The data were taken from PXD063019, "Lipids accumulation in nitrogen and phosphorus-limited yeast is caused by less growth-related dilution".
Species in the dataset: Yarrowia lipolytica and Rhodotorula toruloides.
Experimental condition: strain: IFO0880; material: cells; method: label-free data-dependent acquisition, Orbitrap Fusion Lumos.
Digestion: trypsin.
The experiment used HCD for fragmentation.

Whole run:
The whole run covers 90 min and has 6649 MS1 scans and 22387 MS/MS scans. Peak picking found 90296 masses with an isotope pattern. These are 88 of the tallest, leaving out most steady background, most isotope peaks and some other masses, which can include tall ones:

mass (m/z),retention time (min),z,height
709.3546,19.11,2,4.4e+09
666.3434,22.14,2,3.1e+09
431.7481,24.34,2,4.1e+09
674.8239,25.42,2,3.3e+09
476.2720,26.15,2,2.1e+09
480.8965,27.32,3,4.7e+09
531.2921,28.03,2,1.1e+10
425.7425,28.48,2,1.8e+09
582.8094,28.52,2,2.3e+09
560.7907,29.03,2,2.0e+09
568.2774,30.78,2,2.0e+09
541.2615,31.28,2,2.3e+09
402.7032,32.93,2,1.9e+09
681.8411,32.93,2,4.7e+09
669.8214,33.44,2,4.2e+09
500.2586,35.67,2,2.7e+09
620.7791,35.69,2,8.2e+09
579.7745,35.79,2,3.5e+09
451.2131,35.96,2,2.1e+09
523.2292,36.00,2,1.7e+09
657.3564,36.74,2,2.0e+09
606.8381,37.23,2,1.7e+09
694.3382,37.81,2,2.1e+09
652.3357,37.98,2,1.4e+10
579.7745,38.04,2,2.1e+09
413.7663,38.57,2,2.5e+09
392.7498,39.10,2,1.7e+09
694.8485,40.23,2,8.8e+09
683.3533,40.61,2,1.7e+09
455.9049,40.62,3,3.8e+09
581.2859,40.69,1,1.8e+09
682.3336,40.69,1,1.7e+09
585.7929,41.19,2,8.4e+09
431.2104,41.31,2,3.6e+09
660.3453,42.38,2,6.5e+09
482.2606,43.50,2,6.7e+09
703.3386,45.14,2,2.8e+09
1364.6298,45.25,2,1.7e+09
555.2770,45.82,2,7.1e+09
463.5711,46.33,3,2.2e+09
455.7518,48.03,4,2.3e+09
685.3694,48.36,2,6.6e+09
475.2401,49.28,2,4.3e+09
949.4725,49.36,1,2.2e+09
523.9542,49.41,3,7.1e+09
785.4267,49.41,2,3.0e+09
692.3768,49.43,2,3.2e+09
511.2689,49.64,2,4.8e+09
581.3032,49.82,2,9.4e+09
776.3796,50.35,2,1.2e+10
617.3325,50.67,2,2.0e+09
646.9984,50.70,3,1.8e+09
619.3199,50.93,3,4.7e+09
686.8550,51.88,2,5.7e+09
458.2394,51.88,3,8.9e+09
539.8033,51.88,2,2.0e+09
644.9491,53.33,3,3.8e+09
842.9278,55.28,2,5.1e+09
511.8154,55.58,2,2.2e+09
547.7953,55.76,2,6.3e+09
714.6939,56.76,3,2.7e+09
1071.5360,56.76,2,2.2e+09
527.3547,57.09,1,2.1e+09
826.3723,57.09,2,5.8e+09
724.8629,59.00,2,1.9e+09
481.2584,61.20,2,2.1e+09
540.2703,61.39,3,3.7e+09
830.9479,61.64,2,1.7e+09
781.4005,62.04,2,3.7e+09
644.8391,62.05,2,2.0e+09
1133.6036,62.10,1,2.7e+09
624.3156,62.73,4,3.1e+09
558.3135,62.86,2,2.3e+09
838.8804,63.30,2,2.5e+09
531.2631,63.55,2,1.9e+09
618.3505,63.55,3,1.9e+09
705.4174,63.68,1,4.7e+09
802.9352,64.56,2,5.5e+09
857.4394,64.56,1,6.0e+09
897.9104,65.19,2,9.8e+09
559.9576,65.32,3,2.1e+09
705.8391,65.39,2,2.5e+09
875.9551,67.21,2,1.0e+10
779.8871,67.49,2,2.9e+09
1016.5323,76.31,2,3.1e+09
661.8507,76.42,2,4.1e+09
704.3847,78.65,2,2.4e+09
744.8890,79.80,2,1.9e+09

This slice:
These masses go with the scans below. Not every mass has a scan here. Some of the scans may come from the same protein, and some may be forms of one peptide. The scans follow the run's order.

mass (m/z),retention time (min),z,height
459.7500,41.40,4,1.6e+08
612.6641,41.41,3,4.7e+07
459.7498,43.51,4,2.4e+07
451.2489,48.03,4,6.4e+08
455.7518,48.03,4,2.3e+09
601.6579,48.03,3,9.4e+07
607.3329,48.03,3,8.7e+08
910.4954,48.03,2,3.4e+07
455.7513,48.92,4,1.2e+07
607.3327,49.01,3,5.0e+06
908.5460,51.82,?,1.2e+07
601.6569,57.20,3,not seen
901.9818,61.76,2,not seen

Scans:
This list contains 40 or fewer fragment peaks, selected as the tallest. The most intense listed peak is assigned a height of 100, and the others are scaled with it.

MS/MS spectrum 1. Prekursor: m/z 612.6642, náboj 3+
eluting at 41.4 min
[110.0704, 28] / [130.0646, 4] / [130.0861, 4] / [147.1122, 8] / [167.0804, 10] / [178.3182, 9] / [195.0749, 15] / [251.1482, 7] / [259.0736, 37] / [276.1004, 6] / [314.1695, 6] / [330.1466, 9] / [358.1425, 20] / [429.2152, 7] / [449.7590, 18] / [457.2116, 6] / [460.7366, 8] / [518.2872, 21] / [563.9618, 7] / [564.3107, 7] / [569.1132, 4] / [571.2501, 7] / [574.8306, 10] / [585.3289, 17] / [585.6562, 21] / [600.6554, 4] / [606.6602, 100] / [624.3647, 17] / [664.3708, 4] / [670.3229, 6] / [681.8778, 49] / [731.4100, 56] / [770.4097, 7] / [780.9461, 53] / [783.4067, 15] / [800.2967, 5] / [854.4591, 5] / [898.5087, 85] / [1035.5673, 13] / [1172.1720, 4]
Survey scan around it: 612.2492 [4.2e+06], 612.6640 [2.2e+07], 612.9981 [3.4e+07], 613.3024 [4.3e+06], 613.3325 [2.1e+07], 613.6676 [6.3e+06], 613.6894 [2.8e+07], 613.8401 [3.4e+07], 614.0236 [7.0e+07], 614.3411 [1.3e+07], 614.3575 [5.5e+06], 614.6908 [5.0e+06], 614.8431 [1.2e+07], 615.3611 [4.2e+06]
Proposed sequence: QM[Oxidation]VVDVLHPTRPNVSK
Est. probability: 0.99
Not ruled out: n/a
Source protein: RHTO0S01e07228g1_1 (AAT19DRAFT_9351, A0A061AKE7)
Assigned peaks: 110.0704 -> Imm-H, 130.0861 -> y1-NH3, 147.1122 -> y1, 251.1482 -> int LH, 259.0736 -> b2-NH3, 276.1004 -> b2, 314.1695 -> int VVD, 358.1425 -> b3-NH3, 449.7590 -> y8++, 457.2116 -> b4-NH3, 460.7366 -> b8-H2O++, 518.2872 -> y9++, 571.2501 -> b5-H2O, 574.8306 -> y10++, 606.6602 -> parent-H2O+++, 624.3647 -> y11++, 670.3229 -> b6-H2O, 681.8778 -> y12++, 731.4100 -> y13++, 780.9461 -> y14++, 783.4067 -> b7-H2O, 854.4591 -> y15++, 898.5087 -> y8, 1035.5673 -> y9

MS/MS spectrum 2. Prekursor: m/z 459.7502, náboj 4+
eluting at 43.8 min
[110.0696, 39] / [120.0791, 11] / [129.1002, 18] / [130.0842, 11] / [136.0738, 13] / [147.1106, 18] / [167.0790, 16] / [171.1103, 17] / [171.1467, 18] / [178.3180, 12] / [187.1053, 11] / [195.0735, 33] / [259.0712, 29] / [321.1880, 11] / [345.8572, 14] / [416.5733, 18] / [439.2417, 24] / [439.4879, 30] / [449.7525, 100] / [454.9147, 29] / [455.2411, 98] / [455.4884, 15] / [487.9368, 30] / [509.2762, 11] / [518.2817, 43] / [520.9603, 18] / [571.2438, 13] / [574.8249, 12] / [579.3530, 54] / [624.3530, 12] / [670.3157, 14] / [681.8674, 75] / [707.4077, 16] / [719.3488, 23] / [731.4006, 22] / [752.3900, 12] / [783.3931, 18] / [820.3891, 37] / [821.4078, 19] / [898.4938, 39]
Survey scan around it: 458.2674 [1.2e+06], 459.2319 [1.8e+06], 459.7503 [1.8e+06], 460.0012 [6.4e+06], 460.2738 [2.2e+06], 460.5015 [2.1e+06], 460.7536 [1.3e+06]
The same neutral mass as scan 1, in a different charge state, but 2 min later. Recurring here: that scan's y1, y8, y8++, y9++, y10++, y11++, y12++ and y13++.
Proposed sequence: QM[Oxidation]VVDVLHPTRPNVSK
Est. probability: 0.99
Not ruled out: n/a
Source protein: RHTO0S01e07228g1_1 (AAT19DRAFT_9351, A0A061AKE7)
Assigned peaks: 110.0696 -> Imm-H, 129.1002 -> y1-H2O, 130.0842 -> y1-NH3, 147.1106 -> y1, 187.1053 -> int VS, 259.0712 -> b2-NH3, 345.8572 -> y9+++, 416.5733 -> y11+++, 449.7525 -> y8++, 454.9147 -> y12+++, 455.2411 -> parent-H2O++++, 455.4884 -> parent-NH3++++, 487.9368 -> y13+++, 509.2762 -> y9-H2O++, 518.2817 -> y9++, 520.9603 -> y14+++, 571.2438 -> b5-H2O, 574.8249 -> y10++, 624.3530 -> y11++, 670.3157 -> b6-H2O, 681.8674 -> y12++, 731.4006 -> y13++, 783.3931 -> b7-H2O, 898.4938 -> y8

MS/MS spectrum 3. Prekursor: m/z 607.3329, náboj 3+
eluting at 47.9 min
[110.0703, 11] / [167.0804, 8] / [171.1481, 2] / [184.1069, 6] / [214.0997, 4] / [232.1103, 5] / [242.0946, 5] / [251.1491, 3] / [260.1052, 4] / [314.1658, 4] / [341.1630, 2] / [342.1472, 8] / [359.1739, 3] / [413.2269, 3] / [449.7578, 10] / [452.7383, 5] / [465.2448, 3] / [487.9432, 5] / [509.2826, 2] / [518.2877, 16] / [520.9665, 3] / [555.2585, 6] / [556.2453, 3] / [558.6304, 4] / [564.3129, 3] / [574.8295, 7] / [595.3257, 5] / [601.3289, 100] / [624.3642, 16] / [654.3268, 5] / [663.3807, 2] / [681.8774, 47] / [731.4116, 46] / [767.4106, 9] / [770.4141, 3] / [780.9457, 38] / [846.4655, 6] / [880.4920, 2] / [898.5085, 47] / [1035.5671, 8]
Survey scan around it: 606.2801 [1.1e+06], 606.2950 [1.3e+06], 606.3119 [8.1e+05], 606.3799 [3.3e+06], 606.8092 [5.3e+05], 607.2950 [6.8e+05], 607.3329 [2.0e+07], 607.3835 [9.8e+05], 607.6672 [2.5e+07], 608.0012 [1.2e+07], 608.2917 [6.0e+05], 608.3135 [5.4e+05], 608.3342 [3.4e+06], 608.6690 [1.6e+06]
Compared with scan 1, the neutral mass is about 15.99 Da lighter. The peaks in common include that scan's y8++, y9, y9++, y10++, y11++, y12++, y13++ and y14++. Shifted by that mass, divided by the ion's charge: scan 1's b2 to 260.1052, y15++ to 846.4655.
Proposed sequence: QMVVDVLHPTRPNVSK
Est. probability: 0.99
Not ruled out: n/a
Source protein: RHTO0S01e07228g1_1 (AAT19DRAFT_9351, A0A061AKE7)
Assigned peaks: 110.0703 -> Imm-H, 232.1103 -> a2, 242.0946 -> b2-H2O, 251.1491 -> int LH, 260.1052 -> b2, 341.1630 -> b3-H2O, 342.1472 -> b3-NH3, 359.1739 -> b3, 449.7578 -> y8++, 452.7383 -> b8-H2O++, 465.2448 -> int DVLH, 487.9432 -> y13+++, 509.2826 -> y9-H2O++, 518.2877 -> y9++, 520.9665 -> y14+++, 555.2585 -> b5-H2O, 556.2453 -> b5-NH3, 574.8295 -> y10++, 601.3289 -> parent-H2O+++, 624.3642 -> y11++, 654.3268 -> b6-H2O, 681.8774 -> y12++, 731.4116 -> y13++, 767.4106 -> b7-H2O, 780.9457 -> y14++, 846.4655 -> y15++, 880.4920 -> y8-H2O, 898.5085 -> y8, 1035.5671 -> y9

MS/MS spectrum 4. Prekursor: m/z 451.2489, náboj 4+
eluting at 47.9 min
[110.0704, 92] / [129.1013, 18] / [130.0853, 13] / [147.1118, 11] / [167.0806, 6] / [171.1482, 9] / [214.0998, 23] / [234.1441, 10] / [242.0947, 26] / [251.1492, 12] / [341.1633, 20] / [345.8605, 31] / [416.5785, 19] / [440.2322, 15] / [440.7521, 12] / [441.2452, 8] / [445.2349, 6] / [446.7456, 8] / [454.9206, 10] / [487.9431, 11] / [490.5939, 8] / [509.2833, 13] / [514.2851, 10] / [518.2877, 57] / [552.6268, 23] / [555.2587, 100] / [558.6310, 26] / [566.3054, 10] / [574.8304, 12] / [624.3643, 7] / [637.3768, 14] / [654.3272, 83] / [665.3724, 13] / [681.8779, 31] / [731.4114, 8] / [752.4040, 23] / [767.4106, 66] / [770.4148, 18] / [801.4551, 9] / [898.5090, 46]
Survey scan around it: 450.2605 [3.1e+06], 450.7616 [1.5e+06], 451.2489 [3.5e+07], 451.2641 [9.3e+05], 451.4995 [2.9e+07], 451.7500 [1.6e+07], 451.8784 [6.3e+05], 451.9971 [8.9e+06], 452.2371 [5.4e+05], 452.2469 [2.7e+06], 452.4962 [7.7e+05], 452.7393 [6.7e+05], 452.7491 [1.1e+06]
Proposed sequence: no reliable match

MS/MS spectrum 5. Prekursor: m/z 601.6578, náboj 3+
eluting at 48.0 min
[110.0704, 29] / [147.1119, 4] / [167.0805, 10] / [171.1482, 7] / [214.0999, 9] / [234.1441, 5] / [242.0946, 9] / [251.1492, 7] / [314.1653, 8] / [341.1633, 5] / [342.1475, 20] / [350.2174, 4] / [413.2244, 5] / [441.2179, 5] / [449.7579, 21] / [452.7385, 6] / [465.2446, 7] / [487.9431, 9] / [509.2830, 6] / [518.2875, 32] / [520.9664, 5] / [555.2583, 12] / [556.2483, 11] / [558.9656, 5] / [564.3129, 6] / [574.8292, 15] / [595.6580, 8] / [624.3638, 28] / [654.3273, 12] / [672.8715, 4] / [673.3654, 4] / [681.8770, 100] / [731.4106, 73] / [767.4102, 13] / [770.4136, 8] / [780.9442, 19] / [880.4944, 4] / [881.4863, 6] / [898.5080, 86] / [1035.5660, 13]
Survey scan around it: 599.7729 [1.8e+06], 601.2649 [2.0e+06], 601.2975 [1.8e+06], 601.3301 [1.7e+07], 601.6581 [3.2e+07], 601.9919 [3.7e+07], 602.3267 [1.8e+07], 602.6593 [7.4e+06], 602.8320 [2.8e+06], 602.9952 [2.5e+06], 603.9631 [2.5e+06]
Relative to scan 3, this peptide measures about 17.03 Da lighter. Shared peaks include that scan's y9++, y10++, y11++, y12++, y13++, y13+++, y14++ and y14+++. Shifted by that mass: scan 3's b3 to 342.1475.
Proposed sequence: [Gln->pyro-Glu]-QMVVDVLHPTRPNVSK
Est. probability: 0.99
Not ruled out: n/a
Source protein: RHTO0S01e07228g1_1 (AAT19DRAFT_9351, A0A061AKE7)
Assigned peaks: 110.0704 -> Imm-H, 147.1119 -> y1, 234.1441 -> y2, 251.1492 -> int LH, 342.1475 -> b3, 350.2174 -> int VLH, 441.2179 -> b4, 449.7579 -> y8++, 465.2446 -> int DVLH, 487.9431 -> y13+++, 509.2830 -> y9-H2O++, 518.2875 -> y9++, 520.9664 -> y14+++, 556.2483 -> b5, 574.8292 -> y10++, 595.6580 -> parent-H2O+++, 624.3638 -> y11++, 672.8715 -> y12-H2O++, 673.3654 -> y12-NH3++, 681.8770 -> y12++, 731.4106 -> y13++, 780.9442 -> y14++, 880.4944 -> y8-H2O, 881.4863 -> y8-NH3, 898.5080 -> y8, 1035.5660 -> y9

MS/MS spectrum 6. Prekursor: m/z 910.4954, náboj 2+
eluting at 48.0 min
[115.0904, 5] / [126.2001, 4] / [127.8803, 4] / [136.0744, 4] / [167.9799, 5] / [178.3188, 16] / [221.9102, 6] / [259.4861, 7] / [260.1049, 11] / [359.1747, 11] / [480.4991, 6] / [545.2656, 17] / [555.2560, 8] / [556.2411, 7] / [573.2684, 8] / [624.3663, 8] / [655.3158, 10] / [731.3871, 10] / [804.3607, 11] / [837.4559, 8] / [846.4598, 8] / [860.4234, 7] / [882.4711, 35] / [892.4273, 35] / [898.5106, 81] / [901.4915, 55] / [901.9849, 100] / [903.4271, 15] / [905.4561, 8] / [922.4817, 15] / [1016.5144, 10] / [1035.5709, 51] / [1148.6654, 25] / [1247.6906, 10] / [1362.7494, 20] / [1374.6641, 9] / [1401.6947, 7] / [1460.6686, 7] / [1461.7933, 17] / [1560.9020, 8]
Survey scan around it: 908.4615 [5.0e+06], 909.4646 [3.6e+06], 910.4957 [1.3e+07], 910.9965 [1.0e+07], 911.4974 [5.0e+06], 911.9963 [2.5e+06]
The same neutral mass as scan 3, at another charge and at about the same time. The peaks in common include that scan's b2, b3, y8, y9, y11++ and y15++.
Proposed sequence: QMVVDVLHPTRPNVSK
Est. probability: 0.99
Not ruled out: n/a
Source protein: RHTO0S01e07228g1_1 (AAT19DRAFT_9351, A0A061AKE7)
Assigned peaks: 260.1049 -> b2, 359.1747 -> b3, 555.2560 -> b5-H2O, 556.2411 -> b5-NH3, 573.2684 -> b5, 624.3663 -> y11++, 655.3158 -> b6-NH3, 837.4559 -> b15++, 846.4598 -> y15++, 898.5106 -> y8, 901.4915 -> parent-H2O++, 901.9849 -> parent-NH3++, 905.4561 -> b8-NH3, 922.4817 -> b8, 1035.5709 -> y9, 1148.6654 -> y10, 1362.7494 -> y12, 1461.7933 -> y13, 1560.9020 -> y14

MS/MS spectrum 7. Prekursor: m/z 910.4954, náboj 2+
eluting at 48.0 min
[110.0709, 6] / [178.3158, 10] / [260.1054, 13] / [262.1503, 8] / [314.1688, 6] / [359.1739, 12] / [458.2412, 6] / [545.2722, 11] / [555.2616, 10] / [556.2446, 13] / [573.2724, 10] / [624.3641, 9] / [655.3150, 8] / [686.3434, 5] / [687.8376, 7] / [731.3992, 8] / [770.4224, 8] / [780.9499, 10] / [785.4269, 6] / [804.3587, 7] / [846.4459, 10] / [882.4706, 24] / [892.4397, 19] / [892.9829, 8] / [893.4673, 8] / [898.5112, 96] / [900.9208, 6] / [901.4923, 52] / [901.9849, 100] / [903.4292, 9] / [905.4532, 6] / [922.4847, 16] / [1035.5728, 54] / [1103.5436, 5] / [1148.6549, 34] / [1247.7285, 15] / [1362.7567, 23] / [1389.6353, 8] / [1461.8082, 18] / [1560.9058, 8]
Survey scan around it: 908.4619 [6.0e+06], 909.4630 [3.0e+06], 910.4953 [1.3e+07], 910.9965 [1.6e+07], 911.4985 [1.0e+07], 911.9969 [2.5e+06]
The same precursor as scan 6 and at about the same time. Recurring here: scan 6's b8, y8, y9, y10, y11++, y12, y13 and y14.
Proposed sequence: QMVVDVLHPTRPNVSK
Est. probability: 0.90
Not ruled out: n/a
Source protein: RHTO0S01e07228g1_1 (AAT19DRAFT_9351, A0A061AKE7)
Assigned peaks: 110.0709 -> Imm-H, 260.1054 -> b2, 359.1739 -> b3, 458.2412 -> b4, 545.2722 -> a5, 555.2616 -> b5-H2O, 556.2446 -> b5-NH3, 573.2724 -> b5, 624.3641 -> y11++, 655.3150 -> b6-NH3, 731.3992 -> y13++, 780.9499 -> y14++, 785.4269 -> b7, 898.5112 -> y8, 901.4923 -> parent-H2O++, 901.9849 -> parent-NH3++, 905.4532 -> b8-NH3, 922.4847 -> b8, 1035.5728 -> y9, 1103.5436 -> b10-NH3, 1148.6549 -> y10, 1247.7285 -> y11, 1362.7567 -> y12, 1461.8082 -> y13, 1560.9058 -> y14

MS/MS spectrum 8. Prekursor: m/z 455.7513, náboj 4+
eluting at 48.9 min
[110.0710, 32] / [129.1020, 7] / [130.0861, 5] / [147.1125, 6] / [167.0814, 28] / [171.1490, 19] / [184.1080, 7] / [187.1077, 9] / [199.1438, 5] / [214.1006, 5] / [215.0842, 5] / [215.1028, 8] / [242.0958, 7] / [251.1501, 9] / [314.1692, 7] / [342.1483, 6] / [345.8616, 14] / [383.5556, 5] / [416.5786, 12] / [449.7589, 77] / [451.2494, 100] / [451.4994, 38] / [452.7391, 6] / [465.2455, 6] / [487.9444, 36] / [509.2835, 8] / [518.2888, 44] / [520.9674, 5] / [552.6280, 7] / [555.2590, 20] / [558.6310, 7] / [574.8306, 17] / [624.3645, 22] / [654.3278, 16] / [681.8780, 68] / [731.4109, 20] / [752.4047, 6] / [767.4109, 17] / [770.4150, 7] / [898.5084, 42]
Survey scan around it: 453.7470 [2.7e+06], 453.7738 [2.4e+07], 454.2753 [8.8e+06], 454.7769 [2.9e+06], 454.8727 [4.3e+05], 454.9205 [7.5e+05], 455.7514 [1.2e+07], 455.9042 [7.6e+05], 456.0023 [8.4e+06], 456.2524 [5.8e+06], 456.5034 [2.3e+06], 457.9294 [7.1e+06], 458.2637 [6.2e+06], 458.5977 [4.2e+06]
Same neutral mass as scan 7, at another charge. Recurring here: that scan's y8, y11++ and y13++.
Proposed sequence: QMVVDVLHPTRPNVSK
Est. probability: 0.99
Not ruled out: n/a
Source protein: RHTO0S01e07228g1_1 (AAT19DRAFT_9351, A0A061AKE7)
Assigned peaks: 110.0710 -> Imm-H, 129.1020 -> y1-H2O, 130.0861 -> y1-NH3, 147.1125 -> y1, 171.1490 -> int VV-CO, 187.1077 -> int VS, 199.1438 -> int VV, 215.1028 -> int VD, 242.0958 -> b2-H2O, 251.1501 -> int LH, 314.1692 -> int VVD, 342.1483 -> b3-NH3, 345.8616 -> y9+++, 383.5556 -> y10+++, 416.5786 -> y11+++, 449.7589 -> y8++, 451.2494 -> parent-H2O++++, 451.4994 -> parent-NH3++++, 452.7391 -> b8-H2O++, 465.2455 -> int DVLH, 487.9444 -> y13+++, 509.2835 -> y9-H2O++, 518.2888 -> y9++, 520.9674 -> y14+++, 555.2590 -> b5-H2O, 558.6310 -> b15+++, 574.8306 -> y10++, 624.3645 -> y11++, 654.3278 -> b6-H2O, 681.8780 -> y12++, 731.4109 -> y13++, 767.4109 -> b7-H2O, 898.5084 -> y8

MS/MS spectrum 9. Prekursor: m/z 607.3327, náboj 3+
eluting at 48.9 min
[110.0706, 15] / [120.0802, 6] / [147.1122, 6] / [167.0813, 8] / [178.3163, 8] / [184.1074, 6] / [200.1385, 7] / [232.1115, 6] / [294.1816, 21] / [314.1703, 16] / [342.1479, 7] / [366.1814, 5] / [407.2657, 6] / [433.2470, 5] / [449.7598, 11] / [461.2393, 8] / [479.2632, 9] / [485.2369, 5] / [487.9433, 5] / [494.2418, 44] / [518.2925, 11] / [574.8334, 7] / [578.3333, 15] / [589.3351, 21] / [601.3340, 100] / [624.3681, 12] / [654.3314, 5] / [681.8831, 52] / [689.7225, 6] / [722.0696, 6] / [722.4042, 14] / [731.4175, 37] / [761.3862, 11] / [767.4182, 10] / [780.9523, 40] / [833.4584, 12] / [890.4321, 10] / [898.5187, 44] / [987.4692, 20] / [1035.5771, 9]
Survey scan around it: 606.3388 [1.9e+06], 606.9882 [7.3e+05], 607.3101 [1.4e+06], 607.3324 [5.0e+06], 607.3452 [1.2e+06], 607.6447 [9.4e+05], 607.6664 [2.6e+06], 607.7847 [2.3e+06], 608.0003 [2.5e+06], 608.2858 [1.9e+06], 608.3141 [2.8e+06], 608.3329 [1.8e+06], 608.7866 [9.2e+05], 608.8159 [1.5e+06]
The same neutral mass as scan 6, at another charge. Shared peaks include scan 6's y8, y9 and y11++.
Proposed sequence: QMVVDVLHPTRPNVSK
Est. probability: 0.99
Not ruled out: n/a
Source protein: RHTO0S01e07228g1_1 (AAT19DRAFT_9351, A0A061AKE7)
Assigned peaks: 110.0706 -> Imm-H, 147.1122 -> y1, 232.1115 -> a2, 342.1479 -> b3-NH3, 449.7598 -> y8++, 518.2925 -> y9++, 574.8334 -> y10++, 601.3340 -> parent-H2O+++, 624.3681 -> y11++, 654.3314 -> b6-H2O, 681.8831 -> y12++, 731.4175 -> y13++, 767.4182 -> b7-H2O, 780.9523 -> y14++, 898.5187 -> y8, 1035.5771 -> y9

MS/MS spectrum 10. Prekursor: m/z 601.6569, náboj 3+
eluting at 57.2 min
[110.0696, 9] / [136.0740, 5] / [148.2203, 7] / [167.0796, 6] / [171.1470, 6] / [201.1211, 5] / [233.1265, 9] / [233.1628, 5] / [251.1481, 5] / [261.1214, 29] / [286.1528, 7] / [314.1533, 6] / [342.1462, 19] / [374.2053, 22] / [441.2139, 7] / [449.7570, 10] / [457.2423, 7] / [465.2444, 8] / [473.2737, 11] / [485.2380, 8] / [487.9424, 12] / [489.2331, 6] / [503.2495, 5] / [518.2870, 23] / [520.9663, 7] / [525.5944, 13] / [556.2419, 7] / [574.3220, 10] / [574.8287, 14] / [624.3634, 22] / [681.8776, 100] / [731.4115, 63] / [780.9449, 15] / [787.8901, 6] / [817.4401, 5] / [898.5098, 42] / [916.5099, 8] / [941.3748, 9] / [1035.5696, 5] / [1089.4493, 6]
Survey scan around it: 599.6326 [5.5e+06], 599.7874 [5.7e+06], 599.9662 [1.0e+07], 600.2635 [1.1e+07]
Same precursor as scan 5, but 9 min later. Shared peaks include scan 5's y9++, y10++, y11++, y12++, y13++, y13+++, y14++ and y14+++.
Proposed sequence: [Gln->pyro-Glu]-QMVVDVLHPTRPNVSK
Est. probability: 0.90
Not ruled out: n/a
Source protein: RHTO0S01e07228g1_1 (AAT19DRAFT_9351, A0A061AKE7)
Assigned peaks: 110.0696 -> Imm-H, 251.1481 -> int LH, 314.1533 -> a3, 342.1462 -> b3, 441.2139 -> b4, 449.7570 -> y8++, 465.2444 -> int DVLH, 487.9424 -> y13+++, 518.2870 -> y9++, 520.9663 -> y14+++, 556.2419 -> b5, 574.8287 -> y10++, 624.3634 -> y11++, 681.8776 -> y12++, 731.4115 -> y13++, 780.9449 -> y14++, 898.5098 -> y8, 1035.5696 -> y9

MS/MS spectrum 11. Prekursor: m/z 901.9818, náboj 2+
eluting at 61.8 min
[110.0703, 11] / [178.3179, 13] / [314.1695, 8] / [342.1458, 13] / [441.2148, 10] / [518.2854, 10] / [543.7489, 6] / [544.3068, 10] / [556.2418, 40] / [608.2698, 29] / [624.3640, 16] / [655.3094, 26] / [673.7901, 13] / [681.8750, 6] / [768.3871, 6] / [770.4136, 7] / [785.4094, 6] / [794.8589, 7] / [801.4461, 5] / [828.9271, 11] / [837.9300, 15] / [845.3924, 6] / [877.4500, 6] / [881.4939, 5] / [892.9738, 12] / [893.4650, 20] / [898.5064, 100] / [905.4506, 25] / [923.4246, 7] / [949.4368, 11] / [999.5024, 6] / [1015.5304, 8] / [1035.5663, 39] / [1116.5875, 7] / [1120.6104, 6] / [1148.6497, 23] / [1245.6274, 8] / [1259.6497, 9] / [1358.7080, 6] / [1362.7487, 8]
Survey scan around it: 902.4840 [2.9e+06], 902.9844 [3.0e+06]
Same neutral mass as scan 10, at another charge, but 5 min later. The peaks in common include scan 10's b3, b4, b5, y8, y9, y9++, y11++ and y12++.
Proposed sequence: [Gln->pyro-Glu]-QMVVDVLHPTRPNVSK
Est. probability: 0.99
Not ruled out: n/a
Source protein: RHTO0S01e07228g1_1 (AAT19DRAFT_9351, A0A061AKE7)
Assigned peaks: 110.0703 -> Imm-H, 314.1695 -> int VVD, 342.1458 -> b3, 441.2148 -> b4, 518.2854 -> y9++, 544.3068 -> y5, 556.2418 -> b5, 624.3640 -> y11++, 655.3094 -> b6, 681.8750 -> y12++, 768.3871 -> b7, 785.4094 -> b14++, 828.9271 -> b15++, 892.9738 -> parent-H2O++, 893.4650 -> parent-NH3++, 898.5064 -> y8, 905.4506 -> b8, 1035.5663 -> y9, 1148.6497 -> y10, 1259.6497 -> b11, 1362.7487 -> y12

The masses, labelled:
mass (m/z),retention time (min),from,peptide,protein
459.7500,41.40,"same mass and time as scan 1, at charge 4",QM[Oxidation]VVDVLHPTRPNVSK,RHTO0S01e07228g1_1 (A0A061AKE7)
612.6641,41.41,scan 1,QM[Oxidation]VVDVLHPTRPNVSK,RHTO0S01e07228g1_1 (A0A061AKE7)
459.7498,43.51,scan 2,QM[Oxidation]VVDVLHPTRPNVSK,RHTO0S01e07228g1_1 (A0A061AKE7)
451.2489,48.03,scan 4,not assigned,-
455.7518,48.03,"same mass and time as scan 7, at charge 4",QMVVDVLHPTRPNVSK,RHTO0S01e07228g1_1 (A0A061AKE7)
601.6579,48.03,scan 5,[Gln->pyro-Glu]-QMVVDVLHPTRPNVSK,RHTO0S01e07228g1_1 (A0A061AKE7)
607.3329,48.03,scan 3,QMVVDVLHPTRPNVSK,RHTO0S01e07228g1_1 (A0A061AKE7)
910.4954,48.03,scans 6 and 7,QMVVDVLHPTRPNVSK,RHTO0S01e07228g1_1 (A0A061AKE7)
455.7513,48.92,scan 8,QMVVDVLHPTRPNVSK,RHTO0S01e07228g1_1 (A0A061AKE7)
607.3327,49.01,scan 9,QMVVDVLHPTRPNVSK,RHTO0S01e07228g1_1 (A0A061AKE7)
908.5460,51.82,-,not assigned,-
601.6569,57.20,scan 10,[Gln->pyro-Glu]-QMVVDVLHPTRPNVSK,RHTO0S01e07228g1_1 (A0A061AKE7)
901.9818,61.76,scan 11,[Gln->pyro-Glu]-QMVVDVLHPTRPNVSK,RHTO0S01e07228g1_1 (A0A061AKE7)